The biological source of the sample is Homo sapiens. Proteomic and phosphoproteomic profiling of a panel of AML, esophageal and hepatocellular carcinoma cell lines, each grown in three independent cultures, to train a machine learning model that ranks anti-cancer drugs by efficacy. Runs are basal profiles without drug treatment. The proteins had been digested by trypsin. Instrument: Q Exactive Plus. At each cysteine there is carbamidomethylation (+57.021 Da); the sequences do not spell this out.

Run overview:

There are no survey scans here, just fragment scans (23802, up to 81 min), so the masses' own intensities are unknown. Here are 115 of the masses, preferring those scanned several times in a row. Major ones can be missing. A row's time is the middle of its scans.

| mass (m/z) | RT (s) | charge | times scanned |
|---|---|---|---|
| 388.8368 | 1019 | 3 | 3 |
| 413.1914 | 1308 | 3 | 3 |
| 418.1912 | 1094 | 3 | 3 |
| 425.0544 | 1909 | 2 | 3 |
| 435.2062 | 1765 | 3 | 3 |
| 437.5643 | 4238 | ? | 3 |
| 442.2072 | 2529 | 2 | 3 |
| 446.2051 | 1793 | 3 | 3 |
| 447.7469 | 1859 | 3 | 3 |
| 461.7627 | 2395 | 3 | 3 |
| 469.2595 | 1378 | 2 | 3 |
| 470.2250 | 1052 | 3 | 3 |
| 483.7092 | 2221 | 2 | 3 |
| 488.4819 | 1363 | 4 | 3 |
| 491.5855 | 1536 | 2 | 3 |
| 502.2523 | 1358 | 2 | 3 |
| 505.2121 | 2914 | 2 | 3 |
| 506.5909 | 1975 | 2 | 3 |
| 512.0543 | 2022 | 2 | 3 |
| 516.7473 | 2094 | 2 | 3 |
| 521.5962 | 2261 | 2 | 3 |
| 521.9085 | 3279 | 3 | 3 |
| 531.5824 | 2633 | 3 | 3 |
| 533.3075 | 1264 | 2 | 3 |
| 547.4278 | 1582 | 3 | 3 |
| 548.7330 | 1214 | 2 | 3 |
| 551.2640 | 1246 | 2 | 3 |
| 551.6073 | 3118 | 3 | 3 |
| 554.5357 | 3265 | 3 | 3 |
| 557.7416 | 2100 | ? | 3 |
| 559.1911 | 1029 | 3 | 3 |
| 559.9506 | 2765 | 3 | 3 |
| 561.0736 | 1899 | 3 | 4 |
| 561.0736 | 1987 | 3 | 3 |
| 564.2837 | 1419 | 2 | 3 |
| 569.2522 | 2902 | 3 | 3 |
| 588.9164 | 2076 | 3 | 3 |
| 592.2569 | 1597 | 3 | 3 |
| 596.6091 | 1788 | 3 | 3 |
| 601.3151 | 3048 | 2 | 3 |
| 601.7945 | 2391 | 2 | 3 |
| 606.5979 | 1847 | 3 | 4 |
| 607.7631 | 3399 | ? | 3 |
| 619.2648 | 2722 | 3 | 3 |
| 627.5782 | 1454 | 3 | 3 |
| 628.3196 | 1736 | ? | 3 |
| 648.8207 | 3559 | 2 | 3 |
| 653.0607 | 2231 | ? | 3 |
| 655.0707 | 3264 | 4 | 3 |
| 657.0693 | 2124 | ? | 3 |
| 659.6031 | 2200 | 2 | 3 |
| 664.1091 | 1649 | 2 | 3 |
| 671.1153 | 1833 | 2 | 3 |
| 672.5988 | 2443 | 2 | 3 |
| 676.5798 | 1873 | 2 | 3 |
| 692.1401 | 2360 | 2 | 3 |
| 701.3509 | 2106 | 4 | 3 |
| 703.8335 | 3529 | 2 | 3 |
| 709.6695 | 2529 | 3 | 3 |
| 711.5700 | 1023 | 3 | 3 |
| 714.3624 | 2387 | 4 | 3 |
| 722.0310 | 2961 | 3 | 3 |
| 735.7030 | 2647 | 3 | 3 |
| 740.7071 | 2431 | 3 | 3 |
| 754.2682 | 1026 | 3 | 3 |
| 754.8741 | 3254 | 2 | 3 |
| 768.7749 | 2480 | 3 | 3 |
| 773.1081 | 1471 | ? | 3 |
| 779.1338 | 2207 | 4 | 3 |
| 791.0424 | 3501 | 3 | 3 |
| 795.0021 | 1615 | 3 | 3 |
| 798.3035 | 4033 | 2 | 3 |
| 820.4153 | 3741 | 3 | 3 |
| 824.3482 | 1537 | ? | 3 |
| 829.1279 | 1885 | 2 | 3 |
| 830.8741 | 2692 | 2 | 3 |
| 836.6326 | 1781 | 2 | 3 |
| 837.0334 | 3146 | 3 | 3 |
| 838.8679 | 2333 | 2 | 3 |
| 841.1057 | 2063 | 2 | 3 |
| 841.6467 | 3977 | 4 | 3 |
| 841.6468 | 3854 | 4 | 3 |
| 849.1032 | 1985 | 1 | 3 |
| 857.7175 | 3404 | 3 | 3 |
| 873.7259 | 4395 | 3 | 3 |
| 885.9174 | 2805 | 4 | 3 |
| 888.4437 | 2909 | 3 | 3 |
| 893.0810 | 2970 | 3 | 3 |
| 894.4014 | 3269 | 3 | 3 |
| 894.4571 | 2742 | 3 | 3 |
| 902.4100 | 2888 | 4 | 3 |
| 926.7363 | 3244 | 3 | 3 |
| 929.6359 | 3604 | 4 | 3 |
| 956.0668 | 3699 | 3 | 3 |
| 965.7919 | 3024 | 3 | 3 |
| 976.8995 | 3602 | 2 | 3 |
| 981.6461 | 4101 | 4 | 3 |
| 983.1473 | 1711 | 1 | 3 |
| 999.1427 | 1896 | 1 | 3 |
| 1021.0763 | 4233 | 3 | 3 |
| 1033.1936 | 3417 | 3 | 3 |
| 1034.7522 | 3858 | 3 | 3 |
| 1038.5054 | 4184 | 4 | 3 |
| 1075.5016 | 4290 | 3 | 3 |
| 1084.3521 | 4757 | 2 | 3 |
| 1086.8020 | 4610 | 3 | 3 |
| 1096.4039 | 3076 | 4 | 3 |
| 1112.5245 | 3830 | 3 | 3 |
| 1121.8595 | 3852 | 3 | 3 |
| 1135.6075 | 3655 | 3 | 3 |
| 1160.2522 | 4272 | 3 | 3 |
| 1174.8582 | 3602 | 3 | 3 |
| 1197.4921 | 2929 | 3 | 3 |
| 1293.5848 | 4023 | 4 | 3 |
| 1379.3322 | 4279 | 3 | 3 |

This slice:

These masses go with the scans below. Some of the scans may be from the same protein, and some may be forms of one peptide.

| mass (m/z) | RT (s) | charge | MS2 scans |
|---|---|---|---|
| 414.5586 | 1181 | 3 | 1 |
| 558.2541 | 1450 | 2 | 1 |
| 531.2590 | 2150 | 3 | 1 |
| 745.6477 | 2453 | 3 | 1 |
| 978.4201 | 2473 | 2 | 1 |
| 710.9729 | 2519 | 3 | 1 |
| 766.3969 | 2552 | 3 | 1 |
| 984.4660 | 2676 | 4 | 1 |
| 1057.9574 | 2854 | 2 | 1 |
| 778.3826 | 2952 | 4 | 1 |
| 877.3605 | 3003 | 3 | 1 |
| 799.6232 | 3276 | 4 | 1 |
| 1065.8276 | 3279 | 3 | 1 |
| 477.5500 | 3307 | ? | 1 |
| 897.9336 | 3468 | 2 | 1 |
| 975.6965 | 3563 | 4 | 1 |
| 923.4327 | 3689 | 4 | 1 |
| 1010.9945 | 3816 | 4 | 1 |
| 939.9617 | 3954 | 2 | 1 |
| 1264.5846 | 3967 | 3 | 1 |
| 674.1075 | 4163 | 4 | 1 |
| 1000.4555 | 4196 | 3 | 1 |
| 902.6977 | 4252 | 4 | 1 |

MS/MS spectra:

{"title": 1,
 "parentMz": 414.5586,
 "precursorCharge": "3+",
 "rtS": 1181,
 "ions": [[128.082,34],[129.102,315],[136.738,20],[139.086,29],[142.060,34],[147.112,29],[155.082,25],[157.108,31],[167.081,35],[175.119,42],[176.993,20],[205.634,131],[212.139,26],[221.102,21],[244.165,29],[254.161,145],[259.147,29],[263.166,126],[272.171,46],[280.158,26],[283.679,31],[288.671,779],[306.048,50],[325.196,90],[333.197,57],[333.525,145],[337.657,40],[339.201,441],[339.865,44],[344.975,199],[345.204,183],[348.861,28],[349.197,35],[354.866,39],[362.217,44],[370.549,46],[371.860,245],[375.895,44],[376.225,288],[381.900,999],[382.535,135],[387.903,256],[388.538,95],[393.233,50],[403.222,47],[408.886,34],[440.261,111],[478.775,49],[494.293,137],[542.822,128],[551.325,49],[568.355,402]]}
Interpretation: RPRPS(ph)PARPK
Probability: 0.99
Could also be: none in contention
Protein: La-related protein 1 (LARP1, Q6PKG0)
Interpreted peaks:
y1-18: 129.102
y1: 147.112
b3^2: 205.634
y2: 244.165
b2: 254.161
b5-98^2: 288.671
int. PAR: 325.196
b5^2: 337.657
prec-98^3: 381.900
b3-17: 393.233
prec-17^3: 408.886
y9-98^2: 494.293
y5-17: 551.325
y5: 568.355

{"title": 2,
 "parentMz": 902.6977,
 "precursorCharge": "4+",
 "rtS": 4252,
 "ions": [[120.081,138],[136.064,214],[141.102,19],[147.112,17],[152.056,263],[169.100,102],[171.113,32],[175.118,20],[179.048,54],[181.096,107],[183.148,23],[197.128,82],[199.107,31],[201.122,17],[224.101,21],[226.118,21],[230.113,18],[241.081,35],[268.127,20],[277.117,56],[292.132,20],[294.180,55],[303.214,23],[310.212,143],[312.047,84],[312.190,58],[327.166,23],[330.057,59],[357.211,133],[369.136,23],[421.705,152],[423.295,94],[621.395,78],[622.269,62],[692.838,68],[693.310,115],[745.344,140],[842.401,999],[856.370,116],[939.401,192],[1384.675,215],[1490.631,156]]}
Interpretation: RGS(ph)LQAYTFEEQPTLPVLLPTSSGLPPGWEEK
Probability: 0.85
Could also be: none in contention
Protein: E3 ubiquitin-protein ligase NEDD4 (NEDD4, P46934)
Interpreted peaks:
immonium F: 120.081
y1: 147.112
int. GL: 171.113
int. PT-18: 181.096
int. PV: 197.128
int. PT: 199.107
int. QP: 226.118
int. FE: 277.117
int. PTL-18: 294.180
int. LPV: 310.212
int. PTL: 312.190
int. QPT: 327.166
y7^2: 421.705
int. LPVL: 423.295
int. PTLPVL: 621.395
b5: 622.269
y13^2: 692.838
b6: 693.310
y6: 745.344
y7: 842.401
b7: 856.370
b8-18: 939.401
y13: 1384.675
b12: 1490.631

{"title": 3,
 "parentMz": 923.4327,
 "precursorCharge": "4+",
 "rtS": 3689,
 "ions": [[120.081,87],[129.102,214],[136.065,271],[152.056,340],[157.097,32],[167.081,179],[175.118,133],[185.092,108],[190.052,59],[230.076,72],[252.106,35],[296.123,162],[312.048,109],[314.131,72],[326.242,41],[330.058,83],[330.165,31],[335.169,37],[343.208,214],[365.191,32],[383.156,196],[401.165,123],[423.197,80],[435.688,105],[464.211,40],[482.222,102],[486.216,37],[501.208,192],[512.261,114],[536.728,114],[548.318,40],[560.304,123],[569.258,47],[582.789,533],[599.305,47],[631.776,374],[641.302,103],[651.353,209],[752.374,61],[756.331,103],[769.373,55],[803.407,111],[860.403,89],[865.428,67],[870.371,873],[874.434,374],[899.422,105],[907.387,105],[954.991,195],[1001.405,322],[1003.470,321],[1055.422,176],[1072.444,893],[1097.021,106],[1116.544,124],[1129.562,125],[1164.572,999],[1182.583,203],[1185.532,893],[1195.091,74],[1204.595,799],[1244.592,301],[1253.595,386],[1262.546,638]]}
Interpretation: HNLFEDNMALPSESVSSLTDLKPPTGSNQAS(ph)PAR
Probability: 0.85
Could also be: none in contention
Protein: Protein Niban 1 (NIBAN1, Q9BZQ8)
Interpreted peaks:
immonium F: 120.081
int. PS-28: 157.097
int. PS-18: 167.081
y1: 175.118
int. PS: 185.092
int. DN: 230.076
b2: 252.106
int. PSE-18: 296.123
int. PSE: 314.131
int. LTD: 330.165
y3: 343.208
b3: 365.191
int. PSES: 401.165
b7^2: 435.688
b8^2: 501.208
b4: 512.261
b9^2: 536.728
y12-98^2: 582.789
y12^2: 631.776
b5: 641.302
y14^2: 752.374
b6: 756.331
y16^2: 860.403
b7: 870.371
y19-98^2: 954.991
b8: 1001.405
b9-17: 1055.422
b9: 1072.444
y21^2: 1097.021
y12-98: 1164.572
b10: 1185.532
y24-98^2: 1204.595
y24-18^2: 1244.592
y24^2: 1253.595
y12: 1262.546

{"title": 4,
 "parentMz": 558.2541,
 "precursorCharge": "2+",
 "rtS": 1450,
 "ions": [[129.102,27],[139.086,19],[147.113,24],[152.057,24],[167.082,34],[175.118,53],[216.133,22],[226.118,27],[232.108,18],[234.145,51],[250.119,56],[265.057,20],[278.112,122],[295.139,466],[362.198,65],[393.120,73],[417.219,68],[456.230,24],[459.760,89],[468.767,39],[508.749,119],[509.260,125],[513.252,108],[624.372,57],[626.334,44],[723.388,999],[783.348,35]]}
Interpretation: S(ph)PQPLGGSHR
Probability: 0.99
Could also be: none in contention
Protein: Linker for activation of T-cells family member 1 (LAT, O43561)
Interpreted peaks:
b2-98: 167.082
y1: 175.118
int. PQ: 226.118
b2: 265.057
b3-98: 295.139
y7^2: 362.198
b3: 393.120
y8-18^2: 417.219
y4: 456.230
prec-98^2: 509.260
y5: 513.252
y6: 626.334
y7: 723.388

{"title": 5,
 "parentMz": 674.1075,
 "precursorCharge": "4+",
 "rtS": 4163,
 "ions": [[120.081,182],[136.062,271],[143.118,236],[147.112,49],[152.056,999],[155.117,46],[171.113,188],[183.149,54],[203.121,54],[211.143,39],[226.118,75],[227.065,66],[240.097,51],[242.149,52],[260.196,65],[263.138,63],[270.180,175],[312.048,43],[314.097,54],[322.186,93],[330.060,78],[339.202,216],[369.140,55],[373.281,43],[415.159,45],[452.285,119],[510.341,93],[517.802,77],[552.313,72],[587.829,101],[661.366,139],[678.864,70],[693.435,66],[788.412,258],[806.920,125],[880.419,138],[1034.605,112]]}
Interpretation: AVVMPLQLIQEQAAS(ph)PNAEIHILK
Probability: 0.90
Could also be: none in contention
Protein: Kinesin-like protein KIF22 (KIF22, Q14807)
Interpreted peaks:
a2: 143.118
y1: 147.112
b2: 171.113
y2: 260.196
b3: 270.180
int. PLQ: 339.202
y3: 373.281
int. PLQL: 452.285
y4: 510.341
y9^2: 517.802
y10-98^2: 552.313
y11-98^2: 587.829
y9: 1034.605

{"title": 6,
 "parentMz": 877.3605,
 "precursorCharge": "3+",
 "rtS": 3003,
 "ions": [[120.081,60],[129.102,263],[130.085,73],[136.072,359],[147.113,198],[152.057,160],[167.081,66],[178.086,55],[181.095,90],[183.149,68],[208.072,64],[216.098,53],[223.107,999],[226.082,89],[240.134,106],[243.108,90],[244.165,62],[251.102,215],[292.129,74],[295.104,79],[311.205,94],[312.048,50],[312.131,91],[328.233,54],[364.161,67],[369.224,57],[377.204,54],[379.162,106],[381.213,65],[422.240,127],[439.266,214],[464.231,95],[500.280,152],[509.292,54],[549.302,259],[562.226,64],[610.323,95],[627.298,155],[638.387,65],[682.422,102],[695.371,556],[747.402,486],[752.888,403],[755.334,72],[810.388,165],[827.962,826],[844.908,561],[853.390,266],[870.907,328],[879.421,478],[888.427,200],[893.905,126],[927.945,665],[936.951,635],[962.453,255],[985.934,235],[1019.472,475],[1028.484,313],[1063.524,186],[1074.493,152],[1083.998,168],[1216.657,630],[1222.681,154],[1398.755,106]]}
Interpretation: SYQNS(ph)PSS(ph)DDGIRPLPEYSTEK
Probability: 0.95
Could also be: none in contention
Protein: Mediator of RNA polymerase II transcription subunit 1 (MED1, Q15648)
Interpreted peaks:
y1-18: 129.102
y1-17: 130.085
y1: 147.113
a2: 223.107
b2: 251.102
y3: 377.204
b3: 379.162
y4: 464.231
b5-98: 562.226
y10^2: 610.323
y5: 627.298
y12^2: 695.371
y13^2: 752.888
y14^2: 810.388
y15-98^2: 844.908
y7: 853.390
y16-98^2: 888.427
y15^2: 893.905
y17-98^2: 936.951
y17^2: 985.934
y9: 1063.524

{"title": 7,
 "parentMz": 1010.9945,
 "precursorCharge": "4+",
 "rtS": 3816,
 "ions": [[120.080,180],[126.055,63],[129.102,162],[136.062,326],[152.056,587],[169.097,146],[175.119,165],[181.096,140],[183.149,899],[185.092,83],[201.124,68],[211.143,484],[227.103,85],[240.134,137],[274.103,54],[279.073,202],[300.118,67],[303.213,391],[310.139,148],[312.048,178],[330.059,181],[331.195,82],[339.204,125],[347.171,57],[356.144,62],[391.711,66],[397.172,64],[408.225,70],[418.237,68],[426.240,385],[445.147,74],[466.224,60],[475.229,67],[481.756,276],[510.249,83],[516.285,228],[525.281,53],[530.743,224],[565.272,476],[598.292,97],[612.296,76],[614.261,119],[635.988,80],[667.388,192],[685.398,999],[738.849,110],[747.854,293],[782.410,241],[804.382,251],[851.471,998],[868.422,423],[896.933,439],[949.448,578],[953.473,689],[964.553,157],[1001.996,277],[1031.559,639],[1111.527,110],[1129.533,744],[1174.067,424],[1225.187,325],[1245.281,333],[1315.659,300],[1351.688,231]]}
Interpretation: LPPDSLGSFQQQHTALQGPLASADLGLAPT(ph)PS(ph)PGLDRK
Probability: 0.90
Could also be: none in contention
Protein: Zinc finger protein ZFPM1 (ZFPM1, Q8IX07)
Interpreted peaks:
immonium F: 120.080
y1-18: 129.102
int. AP: 169.097
a2: 183.149
int. SL: 201.124
b2: 211.143
int. SAD: 274.103
int. PT(ph): 279.073
int. PDS: 300.118
y2: 303.213
int. PPD: 310.139
int. GPLA: 339.204
int. PPDS: 397.172
y3: 418.237
y8-98^2: 426.240
y8-18^2: 466.224
y8^2: 475.229
b5: 510.249
y10-98^2: 565.272
y10^2: 614.261
y6-18: 667.388
y6: 685.398
b15^2: 804.382
y8-98: 851.471
y8: 949.448
b18^2: 953.473
b19^2: 1001.996
y10-98: 1129.533
b26^2: 1315.659

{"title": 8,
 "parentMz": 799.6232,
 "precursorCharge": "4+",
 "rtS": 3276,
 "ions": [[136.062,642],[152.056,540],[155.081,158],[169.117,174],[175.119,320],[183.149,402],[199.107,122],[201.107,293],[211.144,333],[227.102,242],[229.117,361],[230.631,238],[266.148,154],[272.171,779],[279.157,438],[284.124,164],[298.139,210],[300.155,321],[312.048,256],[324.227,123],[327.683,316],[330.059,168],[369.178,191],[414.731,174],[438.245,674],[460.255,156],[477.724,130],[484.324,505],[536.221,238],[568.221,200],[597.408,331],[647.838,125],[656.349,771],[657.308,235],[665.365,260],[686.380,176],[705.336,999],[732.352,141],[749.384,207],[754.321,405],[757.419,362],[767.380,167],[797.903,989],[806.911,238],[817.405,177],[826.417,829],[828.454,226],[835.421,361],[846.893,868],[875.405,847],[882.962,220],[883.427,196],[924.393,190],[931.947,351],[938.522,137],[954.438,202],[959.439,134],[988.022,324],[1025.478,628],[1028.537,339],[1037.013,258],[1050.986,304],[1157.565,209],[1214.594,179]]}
Interpretation: VEAVEEPEAAPILGPGEPGPQAPSRT(ph)PS(ph)PR
Probability: 0.60
Could also be: VEAVEEPEAAPILGPGEPGPQAPS(ph)RTPS(ph)PR (0.30)
Same sequence; the site is what is uncertain.
Protein: Zinc finger protein ZFPM1 (ZFPM1, Q8IX07)
Interpreted peaks (top candidate):
y1: 175.119
b2: 229.117
y2: 272.171
int. PGE: 284.124
int. PEA: 298.139
b3: 300.155
int. PIL: 324.227
int. PEAA: 369.178
y4-98: 438.245
y4: 536.221
b6: 657.308
y13-98^2: 705.336
y13^2: 754.321
y16-98^2: 846.893
y17-98^2: 875.405
y17^2: 924.393
y18-98^2: 931.947
b9: 954.438
y8-98: 959.439
b10: 1025.478
y20-98^2: 1037.013

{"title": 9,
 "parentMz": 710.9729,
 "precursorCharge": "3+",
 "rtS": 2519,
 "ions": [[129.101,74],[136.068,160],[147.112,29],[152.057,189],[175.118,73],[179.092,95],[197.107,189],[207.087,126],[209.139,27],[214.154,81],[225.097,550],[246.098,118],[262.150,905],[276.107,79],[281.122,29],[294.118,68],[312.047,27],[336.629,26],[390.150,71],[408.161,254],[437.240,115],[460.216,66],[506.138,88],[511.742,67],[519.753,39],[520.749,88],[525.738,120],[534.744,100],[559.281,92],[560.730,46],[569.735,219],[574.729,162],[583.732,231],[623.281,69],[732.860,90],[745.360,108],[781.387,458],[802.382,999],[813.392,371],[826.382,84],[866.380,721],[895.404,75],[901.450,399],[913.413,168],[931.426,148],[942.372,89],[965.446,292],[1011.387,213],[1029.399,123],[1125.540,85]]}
Interpretation: HSS(ph)NPPLESHVGWVM(ox)DSR
Probability: 0.75
Could also be: HS(ph)SNPPLESHVGWVM(ox)DSR (0.20)
Same sequence; the site is what is uncertain.
Protein: La-related protein 1 (LARP1, Q6PKG0)
Interpreted peaks (top candidate):
y1: 175.118
b2-18: 207.087
b2: 225.097
y2: 262.150
b3-98: 294.118
b4-98: 408.161
int. PPLE: 437.240
y4-64: 460.216
b4: 506.138
b10-98^2: 534.744
y5-64: 559.281
b10-18^2: 574.729
b10^2: 583.732
y5: 623.281
y6-64: 745.360
y14-64^2: 781.387
y7-64: 802.382
y14^2: 813.392
y7: 866.380
y8-64: 901.450
b9-98: 931.426
b8: 942.372
y8: 965.446
b9-18: 1011.387
b9: 1029.399
y10-64: 1125.540

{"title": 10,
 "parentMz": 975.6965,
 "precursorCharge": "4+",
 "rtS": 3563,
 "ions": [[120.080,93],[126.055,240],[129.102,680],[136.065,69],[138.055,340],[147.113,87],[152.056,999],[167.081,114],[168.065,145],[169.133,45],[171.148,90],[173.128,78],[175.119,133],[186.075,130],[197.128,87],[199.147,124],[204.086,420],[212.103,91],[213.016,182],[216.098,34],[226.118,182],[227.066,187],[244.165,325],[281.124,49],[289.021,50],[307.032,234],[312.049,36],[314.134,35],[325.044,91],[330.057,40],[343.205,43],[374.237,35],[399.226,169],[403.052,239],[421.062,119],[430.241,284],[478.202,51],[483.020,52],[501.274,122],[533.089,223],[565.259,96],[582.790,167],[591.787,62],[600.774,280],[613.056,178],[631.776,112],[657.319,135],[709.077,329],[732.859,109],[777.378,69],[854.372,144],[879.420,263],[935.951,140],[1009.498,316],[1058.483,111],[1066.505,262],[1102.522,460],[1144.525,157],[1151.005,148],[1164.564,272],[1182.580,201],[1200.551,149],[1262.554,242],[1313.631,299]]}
Interpretation: KHNLFEDNMALPSESVS(ph)SLTDLKPPTGS(ph)NQASPAR picked at isotope +1
Probability: 0.10
Could also be: KHNLFEDNMALPSESVSS(ph)LTDLKPPTGS(ph)NQASPAR picked at isotope +1 (0.10); KHNLFEDNMALPSES(ph)VSSLTDLKPPTGS(ph)NQASPAR picked at isotope +1 (0.10); KHNLFEDNMALPS(ph)ESVSSLTDLKPPTGS(ph)NQASPAR picked at isotope +1 (0.05)
Same sequence; the site is what is uncertain.
Protein: Protein Niban 1 (NIBAN1, Q9BZQ8), if the peptide is right
Interpreted peaks (top candidate):
immonium F: 120.080
y1: 175.119
int. PSE: 314.134
y3: 343.205
y4: 430.241
y5: 501.274
b9^2: 565.259
y12-98^2: 582.790
b10^2: 600.774
y12^2: 631.776
b11^2: 657.319
y12-98: 1164.564
b10: 1200.551
y12: 1262.554
b11: 1313.631

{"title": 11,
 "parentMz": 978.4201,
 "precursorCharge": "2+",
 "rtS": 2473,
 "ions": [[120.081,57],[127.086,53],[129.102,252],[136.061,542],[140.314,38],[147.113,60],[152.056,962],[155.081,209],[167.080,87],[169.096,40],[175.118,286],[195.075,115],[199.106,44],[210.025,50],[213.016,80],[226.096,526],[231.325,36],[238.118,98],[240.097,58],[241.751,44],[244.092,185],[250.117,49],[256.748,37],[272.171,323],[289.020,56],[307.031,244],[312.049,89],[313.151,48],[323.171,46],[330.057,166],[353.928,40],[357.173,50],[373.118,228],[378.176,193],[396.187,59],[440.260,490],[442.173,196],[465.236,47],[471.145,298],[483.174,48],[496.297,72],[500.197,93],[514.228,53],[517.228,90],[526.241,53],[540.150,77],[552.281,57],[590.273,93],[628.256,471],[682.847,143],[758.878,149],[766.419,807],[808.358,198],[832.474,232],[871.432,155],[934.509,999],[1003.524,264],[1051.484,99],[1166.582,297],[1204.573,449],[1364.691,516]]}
Interpretation: GPAST(ph)PTYS(ph)PAPTQPAPR
Probability: 0.95
Could also be: none in contention
Protein: Coiled-coil and C2 domain-containing protein 1A (CC2D1A, Q6P1N0)
Interpreted peaks:
a2: 127.086
b2: 155.081
y1: 175.118
y2: 272.171
b4: 313.151
b5-98: 396.187
y4: 440.260
y13-98^2: 682.847
y7: 766.419
y9: 934.509
y10-98: 1003.524
y13-98: 1364.691

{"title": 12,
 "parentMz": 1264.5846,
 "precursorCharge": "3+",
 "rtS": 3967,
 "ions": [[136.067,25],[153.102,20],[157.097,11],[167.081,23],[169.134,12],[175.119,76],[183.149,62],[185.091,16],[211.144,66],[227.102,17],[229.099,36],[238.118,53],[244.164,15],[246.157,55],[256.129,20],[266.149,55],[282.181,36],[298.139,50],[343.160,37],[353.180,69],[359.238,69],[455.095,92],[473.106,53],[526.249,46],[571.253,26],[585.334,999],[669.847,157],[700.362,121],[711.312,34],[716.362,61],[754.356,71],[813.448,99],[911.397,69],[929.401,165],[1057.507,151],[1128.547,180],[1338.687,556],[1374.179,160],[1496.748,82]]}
Interpretation: AEPMPSASSAPPASSLYSS(ph)PVNSSAPLAEDIDPELAR
Probability: 0.45
Could also be: AEPMPSASSAPPASSLYS(ph)SPVNSSAPLAEDIDPELAR (0.10); AEPMPSASSAPPASS(ph)LYSSPVNSSAPLAEDIDPELAR (0.10); AEPMPSASSAPPAS(ph)SLYSSPVNSSAPLAEDIDPELAR (0.10)
Same sequence; the site is what is uncertain.
Protein: Hepatocyte growth factor-regulated tyrosine kinase substrate (HGS, O14964), if the peptide is right
Interpreted peaks (top candidate):
int. PS-28: 157.097
int. PS-18: 167.081
y1: 175.119
int. PL-28: 183.149
int. PS: 185.091
int. PL: 211.144
int. EP: 227.102
int. PM: 229.099
int. PSA-18: 238.118
y2: 246.157
int. PSA: 256.129
int. APP: 266.149
int. APL: 282.181
b3: 298.139
int. PSAS: 343.160
int. SAPP: 353.180
y3: 359.238
int. PLAED: 526.249
int. PMPSAS: 571.253
y5: 585.334
y12^2: 669.847
y6: 700.362
y7: 813.448
b10-18: 911.397
b10: 929.401
y9: 1057.507
y10: 1128.547
y12: 1338.687
y14: 1496.748

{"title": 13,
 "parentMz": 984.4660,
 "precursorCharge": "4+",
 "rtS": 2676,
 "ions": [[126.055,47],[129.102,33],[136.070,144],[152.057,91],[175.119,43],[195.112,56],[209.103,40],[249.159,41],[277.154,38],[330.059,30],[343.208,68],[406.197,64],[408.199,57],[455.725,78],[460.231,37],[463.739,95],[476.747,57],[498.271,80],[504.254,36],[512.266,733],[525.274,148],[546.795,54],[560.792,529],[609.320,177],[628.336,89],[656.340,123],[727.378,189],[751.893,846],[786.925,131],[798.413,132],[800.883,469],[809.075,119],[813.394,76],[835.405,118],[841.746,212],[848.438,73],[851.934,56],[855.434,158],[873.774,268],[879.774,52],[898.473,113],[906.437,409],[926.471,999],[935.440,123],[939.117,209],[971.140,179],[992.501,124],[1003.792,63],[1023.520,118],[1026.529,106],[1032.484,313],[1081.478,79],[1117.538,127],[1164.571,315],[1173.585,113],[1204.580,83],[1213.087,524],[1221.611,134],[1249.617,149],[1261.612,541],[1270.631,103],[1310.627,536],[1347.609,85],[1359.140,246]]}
Interpretation: LYELHAAGAPPPPPPGHAPAPES(ph)PRPGS(ph)GSGSGPGLAPAR
Probability: 0.50
Could also be: LYELHAAGAPPPPPPGHAPAPES(ph)PRPGSGSGS(ph)GPGLAPAR (0.30); LYELHAAGAPPPPPPGHAPAPES(ph)PRPGSGS(ph)GSGPGLAPAR (0.10)
Same sequence; the site is what is uncertain.
Protein: Zinc finger protein ZFPM1 (ZFPM1, Q8IX07)
Interpreted peaks (top candidate):
y1: 175.119
int. PP: 195.112
int. HA: 209.103
a2: 249.159
b2: 277.154
y3: 343.208
b3: 406.197
int. PPGHA: 460.231
b9^2: 463.739
y11-17^2: 476.747
b10^2: 512.266
b11^2: 560.792
b12^2: 609.320
b5: 656.340
b6: 727.378
y17-98^2: 751.893
b7: 798.413
y17^2: 800.883
b17^2: 851.934
b8: 855.434
a9: 898.473
b9: 926.471
y31^3: 1003.792
b10: 1023.520
y12: 1026.529
y22-98^2: 1032.484
y22^2: 1081.478
y15-98: 1249.617
y28-98^2: 1310.627
y15: 1347.609
y29-98^2: 1359.140

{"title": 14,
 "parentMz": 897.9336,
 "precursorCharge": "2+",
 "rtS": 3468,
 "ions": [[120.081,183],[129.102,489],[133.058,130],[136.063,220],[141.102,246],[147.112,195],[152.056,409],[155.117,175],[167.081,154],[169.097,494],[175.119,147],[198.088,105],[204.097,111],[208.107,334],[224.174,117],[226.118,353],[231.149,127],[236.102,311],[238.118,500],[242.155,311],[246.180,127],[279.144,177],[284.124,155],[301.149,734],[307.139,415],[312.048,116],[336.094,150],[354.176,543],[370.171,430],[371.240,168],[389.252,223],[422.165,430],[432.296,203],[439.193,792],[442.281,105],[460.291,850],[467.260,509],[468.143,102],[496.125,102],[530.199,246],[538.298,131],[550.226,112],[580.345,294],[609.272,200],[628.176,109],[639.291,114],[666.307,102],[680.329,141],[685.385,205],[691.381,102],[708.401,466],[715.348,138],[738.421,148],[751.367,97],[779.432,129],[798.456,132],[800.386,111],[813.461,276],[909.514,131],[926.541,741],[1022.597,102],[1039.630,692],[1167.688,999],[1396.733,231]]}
Interpretation: KLFAPQQILQCS(ph)PAN
Probability: 0.99
Could also be: none in contention
Protein: Thymidine kinase, cytosolic (TK1, P04183)
Interpreted peaks:
immonium F: 120.081
y2: 204.097
b2-18: 224.174
y3-17: 284.124
y3: 301.149
int. S(ph)PA: 336.094
int. PQQ: 354.176
y4-98: 370.171
b3-18: 371.240
b3: 389.252
a4: 432.296
b4-18: 442.281
b4: 460.291
int. PQQI: 467.260
y4: 468.143
int. CS(ph)PA: 496.125
y5-98: 530.199
int. PQQIL: 580.345
y5: 628.176
int. PQQILQ: 708.401
b7: 813.461
b8-17: 909.514
b8: 926.541
b9-17: 1022.597
b9: 1039.630
b10: 1167.688
b12-98: 1396.733

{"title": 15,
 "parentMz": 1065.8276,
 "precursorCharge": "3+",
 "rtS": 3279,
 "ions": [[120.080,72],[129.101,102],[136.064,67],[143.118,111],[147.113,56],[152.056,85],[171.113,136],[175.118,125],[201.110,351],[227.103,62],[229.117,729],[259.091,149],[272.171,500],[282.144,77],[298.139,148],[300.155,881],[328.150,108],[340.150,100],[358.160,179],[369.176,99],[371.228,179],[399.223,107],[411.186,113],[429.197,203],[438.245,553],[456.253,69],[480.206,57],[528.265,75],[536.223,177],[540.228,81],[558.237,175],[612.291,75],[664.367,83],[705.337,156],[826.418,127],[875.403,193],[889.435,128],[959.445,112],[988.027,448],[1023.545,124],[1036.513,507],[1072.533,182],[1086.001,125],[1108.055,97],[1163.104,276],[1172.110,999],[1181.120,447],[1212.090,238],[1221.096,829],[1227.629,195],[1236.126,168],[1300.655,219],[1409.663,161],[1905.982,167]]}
Interpretation: VEAVEEPEAAPILGPGEPGPQAPSRT(ph)PS(ph)PR
Probability: 0.70
Could also be: VEAVEEPEAAPILGPGEPGPQAPS(ph)RTPS(ph)PR (0.20)
Same sequence; the site is what is uncertain.
Protein: Zinc finger protein ZFPM1 (ZFPM1, Q8IX07)
Interpreted peaks (top candidate):
int. AV-28: 143.118
int. AV: 171.113
y1: 175.118
int. EP: 227.103
b2: 229.117
int. EE: 259.091
y2: 272.171
b3-18: 282.144
int. PEA: 298.139
b3: 300.155
int. VEE-18: 340.150
int. VEE: 358.160
int. PEAA: 369.176
a4: 371.228
b4: 399.223
int. EAVE: 429.197
y4-98: 438.245
b5: 528.265
y4: 536.223
y13-98^2: 705.337
y17-98^2: 875.403
y8-98: 959.445
y21-98^2: 1072.533
y20^2: 1086.001
y22-98^2: 1108.055
y24-98^2: 1221.096
y13-98: 1409.663

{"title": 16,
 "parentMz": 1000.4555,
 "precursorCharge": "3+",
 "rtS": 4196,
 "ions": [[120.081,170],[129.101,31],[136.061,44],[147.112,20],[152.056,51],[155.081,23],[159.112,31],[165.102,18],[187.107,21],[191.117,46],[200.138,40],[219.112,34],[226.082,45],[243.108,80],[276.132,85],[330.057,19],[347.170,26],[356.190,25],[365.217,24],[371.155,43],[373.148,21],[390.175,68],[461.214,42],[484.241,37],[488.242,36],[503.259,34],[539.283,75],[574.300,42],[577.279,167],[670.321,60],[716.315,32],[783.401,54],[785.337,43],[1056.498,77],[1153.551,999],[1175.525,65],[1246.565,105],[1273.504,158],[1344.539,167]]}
Interpretation: SVEERDS(ph)GSFVAFQNIPGSELMSSFAK
Probability: 0.65
Could also be: SVEERDSGS(ph)FVAFQNIPGSELMSSFAK (0.25)
Same sequence; the site is what is uncertain.
Protein: Lamina-associated polypeptide 2, isoform alpha (TMPO, P42166)
Interpreted peaks (top candidate):
immonium F: 120.081
y1-18: 129.101
y1: 147.112
int. PG: 155.081
a2: 159.112
b2: 187.107
int. AF-28: 191.117
y2-18: 200.138
int. AF: 219.112
int. QN: 243.108
int. FQ: 276.132
int. AFQ: 347.170
int. QNI: 356.190
y3: 365.217
int. PGSE: 371.155
int. FQN: 390.175
int. AFQN: 461.214
int. PGSEL: 484.241
int. FQNI: 503.259
y5: 539.283
y11^2: 577.279
y6: 670.321
b6: 716.315
y7: 783.401
b7-98: 785.337
y10: 1056.498
y11: 1153.551
b11-98: 1175.525
b12-98: 1246.565
b11: 1273.504
b12: 1344.539

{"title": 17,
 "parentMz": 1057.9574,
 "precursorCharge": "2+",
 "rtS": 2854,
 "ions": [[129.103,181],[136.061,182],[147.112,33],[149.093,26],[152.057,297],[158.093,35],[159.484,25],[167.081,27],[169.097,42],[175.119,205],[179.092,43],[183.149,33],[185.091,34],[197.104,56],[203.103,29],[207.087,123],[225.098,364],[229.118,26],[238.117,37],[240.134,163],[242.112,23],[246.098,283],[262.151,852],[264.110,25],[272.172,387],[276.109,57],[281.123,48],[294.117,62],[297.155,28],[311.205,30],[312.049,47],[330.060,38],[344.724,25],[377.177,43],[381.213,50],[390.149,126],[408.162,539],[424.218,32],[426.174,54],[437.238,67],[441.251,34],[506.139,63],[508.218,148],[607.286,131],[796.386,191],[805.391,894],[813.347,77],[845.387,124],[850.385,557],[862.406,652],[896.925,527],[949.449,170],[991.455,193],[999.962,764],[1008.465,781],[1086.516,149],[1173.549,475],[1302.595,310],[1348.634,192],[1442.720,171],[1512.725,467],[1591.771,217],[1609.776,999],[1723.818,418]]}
Interpretation: HSS(ph)NPPLESHVGWVMDSR
Probability: 0.99
Could also be: none in contention
Protein: La-related protein 1 (LARP1, Q6PKG0)
Interpreted peaks:
y1-17: 158.093
y1: 175.119
a2: 197.104
b2-18: 207.087
b2: 225.098
y2: 262.151
b3-98: 294.117
y3: 377.177
b4-98: 408.162
int. PPLE: 437.238
b4: 506.139
y4: 508.218
y5: 607.286
y14-18^2: 796.386
y14^2: 805.391
y7: 850.385
y15^2: 862.406
y16-98^2: 896.925
y8: 949.449
y9: 1086.516
y10: 1173.549
y11: 1302.595
y13: 1512.725
y14-18: 1591.771
y14: 1609.776
y15: 1723.818

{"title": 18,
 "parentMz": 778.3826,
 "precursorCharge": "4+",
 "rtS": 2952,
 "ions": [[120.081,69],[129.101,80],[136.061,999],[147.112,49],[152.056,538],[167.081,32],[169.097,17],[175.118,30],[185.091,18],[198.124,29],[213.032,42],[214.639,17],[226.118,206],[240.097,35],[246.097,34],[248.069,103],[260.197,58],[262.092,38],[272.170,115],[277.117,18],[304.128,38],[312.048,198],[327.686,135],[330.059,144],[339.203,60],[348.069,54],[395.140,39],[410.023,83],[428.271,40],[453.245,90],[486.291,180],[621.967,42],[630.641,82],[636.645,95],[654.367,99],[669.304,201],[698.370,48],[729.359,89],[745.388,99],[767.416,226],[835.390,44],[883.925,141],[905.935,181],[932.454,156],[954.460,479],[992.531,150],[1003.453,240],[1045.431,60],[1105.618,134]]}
Interpretation: KWPQGAVPQLPPS(ph)APATSEMTTTPERPR
Probability: 0.30
Could also be: KWPQGAVPQLPPSAPATSEMTTT(ph)PERPR (0.25); KWPQGAVPQLPPSAPATS(ph)EMTTTPERPR (0.15); KWPQGAVPQLPPSAPAT(ph)SEMTTTPERPR (0.05)
Same sequence; the site is what is uncertain.
Protein: Multifunctional protein CAD (CAD, P27708), if the peptide is right
Interpreted peaks (top candidate):
y1: 175.118
y3^2: 214.639
y2: 272.170
y5^2: 327.686
int. PQL: 339.203
y3: 428.271
int. PQGAV: 453.245
y5: 654.367
y18^3: 669.304
b7: 767.416
y17-98^2: 905.935
y18-98^2: 954.460
b9: 992.531
y18^2: 1003.453
b10: 1105.618

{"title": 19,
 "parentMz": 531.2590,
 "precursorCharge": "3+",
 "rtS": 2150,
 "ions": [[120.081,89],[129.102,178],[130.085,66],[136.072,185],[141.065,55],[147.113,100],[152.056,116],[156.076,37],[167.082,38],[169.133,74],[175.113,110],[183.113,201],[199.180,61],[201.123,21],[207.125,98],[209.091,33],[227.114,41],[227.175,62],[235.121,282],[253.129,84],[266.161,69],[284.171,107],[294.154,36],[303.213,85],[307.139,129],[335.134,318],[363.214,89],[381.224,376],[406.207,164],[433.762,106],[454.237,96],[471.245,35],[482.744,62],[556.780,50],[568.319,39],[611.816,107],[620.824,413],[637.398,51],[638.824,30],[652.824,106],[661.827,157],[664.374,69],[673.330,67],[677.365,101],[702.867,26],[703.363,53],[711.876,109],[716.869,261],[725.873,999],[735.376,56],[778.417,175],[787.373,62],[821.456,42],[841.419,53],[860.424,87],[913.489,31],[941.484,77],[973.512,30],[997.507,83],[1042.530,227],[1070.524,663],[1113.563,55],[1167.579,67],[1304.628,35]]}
Interpretation: AS(ph)LSRPLNYEPHK
Probability: 0.99
Could also be: none in contention
Protein: Nucleolar and spindle-associated protein 1 (NUSAP1, Q9BXS6)
Interpreted peaks:
y1-18: 129.102
y1-17: 130.085
b2-98: 141.065
y1: 147.113
y2-18: 266.161
y2: 284.171
y3-18: 363.214
y3: 381.224
y10-18^2: 611.816
y10^2: 620.824
y5: 673.330
y11^2: 677.365
y12-98^2: 711.876
y6: 787.373
b8-98: 821.456
y8: 997.507
b10-98: 1113.563

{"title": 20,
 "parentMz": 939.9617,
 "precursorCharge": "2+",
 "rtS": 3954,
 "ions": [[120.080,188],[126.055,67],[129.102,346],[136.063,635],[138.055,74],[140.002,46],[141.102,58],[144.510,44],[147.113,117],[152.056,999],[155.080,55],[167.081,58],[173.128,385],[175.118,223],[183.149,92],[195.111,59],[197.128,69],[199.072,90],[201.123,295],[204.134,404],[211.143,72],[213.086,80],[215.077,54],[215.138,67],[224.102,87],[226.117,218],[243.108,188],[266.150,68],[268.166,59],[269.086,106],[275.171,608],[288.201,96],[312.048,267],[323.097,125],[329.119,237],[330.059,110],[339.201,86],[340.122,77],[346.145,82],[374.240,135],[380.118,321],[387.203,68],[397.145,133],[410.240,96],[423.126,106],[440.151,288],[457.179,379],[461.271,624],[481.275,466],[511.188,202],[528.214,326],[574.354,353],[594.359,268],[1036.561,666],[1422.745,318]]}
Interpretation: (carb)-GNNQADTVDFSIISVAGK
Probability: 0.85
Could also be: none in contention
Protein: Mediator of RNA polymerase II transcription subunit 1 (MED1, Q15648)
Interpreted peaks:
immonium F: 120.080
y1-18: 129.102
y1: 147.113
int. TV-28: 173.128
int. TV: 201.123
y2: 204.134
b2: 215.077
int. NQ: 243.108
y3: 275.171
b3: 329.119
y4: 374.240
b4-17: 440.151
b4: 457.179
y5: 461.271
b5-17: 511.188
b5: 528.214
y6: 574.354
y10: 1036.561
y14: 1422.745

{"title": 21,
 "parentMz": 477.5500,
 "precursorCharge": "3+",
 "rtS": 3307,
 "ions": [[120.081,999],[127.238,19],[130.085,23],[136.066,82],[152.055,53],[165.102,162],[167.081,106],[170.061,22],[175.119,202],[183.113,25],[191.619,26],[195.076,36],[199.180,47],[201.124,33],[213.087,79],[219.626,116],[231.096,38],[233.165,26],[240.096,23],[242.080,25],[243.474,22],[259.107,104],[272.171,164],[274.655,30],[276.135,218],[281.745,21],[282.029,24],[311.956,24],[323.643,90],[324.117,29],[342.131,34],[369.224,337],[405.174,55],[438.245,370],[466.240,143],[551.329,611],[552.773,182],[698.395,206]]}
Interpretation: FQETEFLS(ph)PPR
Probability: 0.90
Could also be: none in contention
Protein: Lamina-associated polypeptide 2, isoform alpha (TMPO, P42166)
Interpreted peaks:
immonium F: 120.081
y1: 175.119
int. ET-18: 213.087
y4-98^2: 219.626
int. ET: 231.096
b2-17: 259.107
y2: 272.171
b2: 276.135
y3: 369.224
b3: 405.174
y4-98: 438.245
y5-98: 551.329
y6-98: 698.395

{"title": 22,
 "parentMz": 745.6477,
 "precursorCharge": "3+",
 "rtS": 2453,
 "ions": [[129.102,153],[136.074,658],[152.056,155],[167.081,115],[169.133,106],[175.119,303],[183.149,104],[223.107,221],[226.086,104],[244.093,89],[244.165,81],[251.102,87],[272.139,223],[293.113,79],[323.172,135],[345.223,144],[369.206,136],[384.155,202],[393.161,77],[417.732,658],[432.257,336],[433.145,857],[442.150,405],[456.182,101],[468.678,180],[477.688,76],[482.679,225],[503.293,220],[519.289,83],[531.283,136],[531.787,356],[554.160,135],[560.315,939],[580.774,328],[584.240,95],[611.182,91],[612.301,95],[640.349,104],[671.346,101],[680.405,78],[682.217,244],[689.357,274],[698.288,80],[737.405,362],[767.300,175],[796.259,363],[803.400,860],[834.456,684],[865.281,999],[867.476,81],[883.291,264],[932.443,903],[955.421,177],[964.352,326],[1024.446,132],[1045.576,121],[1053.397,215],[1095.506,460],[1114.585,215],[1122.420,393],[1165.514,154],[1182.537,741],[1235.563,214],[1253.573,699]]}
Interpretation: RDS(ph)DGANSVASYENEGASGIR
Probability: 0.99
Could also be: none in contention
Protein: Linker for activation of T-cells family member 1 (LAT, O43561)
Interpreted peaks:
immonium Y: 136.074
y1: 175.119
int. SY-28: 223.107
int. EN: 244.093
int. SY: 251.102
int. YE: 293.113
y3: 345.223
b8-98^2: 393.161
y4: 432.257
b8-18^2: 433.145
b8^2: 442.150
b4-98: 456.182
b9-18^2: 482.679
y5: 503.293
b4: 554.160
y6: 560.315
b6-98: 584.240
b5: 611.182
y7-18: 671.346
b6: 682.217
y7: 689.357
b7-98: 698.288
b7: 796.259
y8: 803.400
b8-18: 865.281
b8: 883.291
y9: 932.443
b10-98: 955.421
b9-18: 964.352
b10: 1053.397
y10: 1095.506
b11-18: 1122.420
y11-17: 1165.514
y11: 1182.537
y12-18: 1235.563
y12: 1253.573

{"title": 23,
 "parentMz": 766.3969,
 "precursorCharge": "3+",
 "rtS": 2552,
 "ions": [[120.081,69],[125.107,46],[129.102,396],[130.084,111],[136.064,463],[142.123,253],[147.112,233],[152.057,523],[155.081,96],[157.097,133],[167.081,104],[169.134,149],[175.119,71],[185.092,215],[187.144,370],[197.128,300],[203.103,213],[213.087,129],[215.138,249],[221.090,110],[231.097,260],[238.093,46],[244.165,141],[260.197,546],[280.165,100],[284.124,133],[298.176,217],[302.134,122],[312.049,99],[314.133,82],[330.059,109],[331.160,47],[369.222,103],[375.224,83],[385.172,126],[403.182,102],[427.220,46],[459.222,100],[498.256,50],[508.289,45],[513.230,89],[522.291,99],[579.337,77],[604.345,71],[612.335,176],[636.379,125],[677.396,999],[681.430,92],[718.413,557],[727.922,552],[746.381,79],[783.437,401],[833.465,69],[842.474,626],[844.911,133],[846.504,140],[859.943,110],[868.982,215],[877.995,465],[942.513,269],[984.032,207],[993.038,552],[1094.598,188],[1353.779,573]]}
Interpretation: LTTEATQTPVS(ph)NKKPVFDLK
Probability: 0.99
Could also be: none in contention
Protein: Nucleolar and spindle-associated protein 1 (NUSAP1, Q9BXS6)
Interpreted peaks:
immonium F: 120.081
y1-18: 129.102
y1-17: 130.084
y1: 147.112
int. TT-18: 185.092
a2: 187.144
b2-18: 197.128
int. TT: 203.103
int. TE-18: 213.087
b2: 215.138
int. TE: 231.097
y2: 260.197
int. TEA-18: 284.124
b3-18: 298.176
int. TEA: 302.134
int. TQT: 331.160
y3: 375.224
int. TTEA: 403.182
b4-18: 427.220
int. PVFD: 459.222
b5-18: 498.256
y4: 522.291
y10-98^2: 579.337
y12-98^2: 677.396
y6: 718.413
y13-98^2: 727.922
y15-98^2: 842.474
y7: 846.504
y16-98^2: 877.995
y17-98^2: 942.513
y18-98^2: 993.038
y12-98: 1353.779

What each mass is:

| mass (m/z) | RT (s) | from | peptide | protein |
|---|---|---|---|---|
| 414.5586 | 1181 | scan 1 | RPRPS(ph)PARPK | LARP1 |
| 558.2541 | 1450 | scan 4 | S(ph)PQPLGGSHR | LAT |
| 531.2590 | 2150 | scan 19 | AS(ph)LSRPLNYEPHK | NUSAP1 |
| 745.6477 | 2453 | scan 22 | RDS(ph)DGANSVASYENEGASGIR | LAT |
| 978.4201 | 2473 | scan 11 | GPAST(ph)PTYS(ph)PAPTQPAPR | CC2D1A |
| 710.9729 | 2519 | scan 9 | HSS(ph)NPPLESHVGWVM(ox)DSR (site uncertain) | LARP1 |
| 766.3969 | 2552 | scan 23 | LTTEATQTPVS(ph)NKKPVFDLK | NUSAP1 |
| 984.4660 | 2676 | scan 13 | LYELHAAGAPPPPPPGHAPAPES(ph)PRPGS(ph)GSGSGPGLAPAR (site uncertain) | ZFPM1 |
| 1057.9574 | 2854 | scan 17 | HSS(ph)NPPLESHVGWVMDSR | LARP1 |
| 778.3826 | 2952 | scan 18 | KWPQGAVPQLPPS(ph)APATSEMTTTPERPR (only a guess) | CAD, if the peptide is right |
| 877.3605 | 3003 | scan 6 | SYQNS(ph)PSS(ph)DDGIRPLPEYSTEK | MED1 |
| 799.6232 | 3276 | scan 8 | VEAVEEPEAAPILGPGEPGPQAPSRT(ph)PS(ph)PR (site uncertain) | ZFPM1 |
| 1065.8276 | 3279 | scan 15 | VEAVEEPEAAPILGPGEPGPQAPSRT(ph)PS(ph)PR (site uncertain) | ZFPM1 |
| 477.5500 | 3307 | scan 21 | FQETEFLS(ph)PPR | TMPO |
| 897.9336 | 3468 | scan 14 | KLFAPQQILQCS(ph)PAN | TK1 |
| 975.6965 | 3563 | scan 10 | KHNLFEDNMALPSESVS(ph)SLTDLKPPTGS(ph)NQASPAR picked at isotope +1 (only a guess) | NIBAN1, if the peptide is right |
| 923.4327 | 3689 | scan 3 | HNLFEDNMALPSESVSSLTDLKPPTGSNQAS(ph)PAR | NIBAN1 |
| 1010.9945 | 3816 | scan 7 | LPPDSLGSFQQQHTALQGPLASADLGLAPT(ph)PS(ph)PGLDRK | ZFPM1 |
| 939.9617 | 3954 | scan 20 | (carb)-GNNQADTVDFSIISVAGK | MED1 |
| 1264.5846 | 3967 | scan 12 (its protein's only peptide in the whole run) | AEPMPSASSAPPASSLYSS(ph)PVNSSAPLAEDIDPELAR (only a guess) | HGS, if the peptide is right (rests on one peptide) |
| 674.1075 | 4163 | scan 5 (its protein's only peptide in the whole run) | AVVMPLQLIQEQAAS(ph)PNAEIHILK | KIF22 (rests on one peptide) |
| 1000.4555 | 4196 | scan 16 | SVEERDS(ph)GSFVAFQNIPGSELMSSFAK (site uncertain) | TMPO |
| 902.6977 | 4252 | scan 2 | RGS(ph)LQAYTFEEQPTLPVLLPTSSGLPPGWEEK | NEDD4 |

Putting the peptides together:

- Scans 1, 9 and 17: 2 peptides of La-related protein 1 (LARP1, Q6PKG0). These scans cover residues 563-572 and 822-839 of its 1096 residues.
- Scans 4 and 22: 2 peptides of Linker for activation of T-cells family member 1 (LAT, O43561). These scans cover residues 84-93 and 99-119 of its 262 residues.
- Scans 6 and 20: 2 peptides of Mediator of RNA polymerase II transcription subunit 1 (MED1, Q15648). These scans cover residues 922-939 and 1475-1496 of its 1581 residues.
- Scans 7, 8, 13 and 15: 3 peptides of Zinc finger protein ZFPM1 (ZFPM1, Q8IX07). These scans cover residues 394-431, 464-493 and 746-785 of its 1006 residues.
- Scans 16 and 21: 2 peptides of Lamina-associated polypeptide 2, isoform alpha (TMPO, P42166). These scans cover residues 417-427 and 436-462 of its 694 residues.
- Scans 19 and 23: 2 peptides of Nucleolar and spindle-associated protein 1 (NUSAP1, Q9BXS6). These scans cover residues 342-374 of its 441 residues.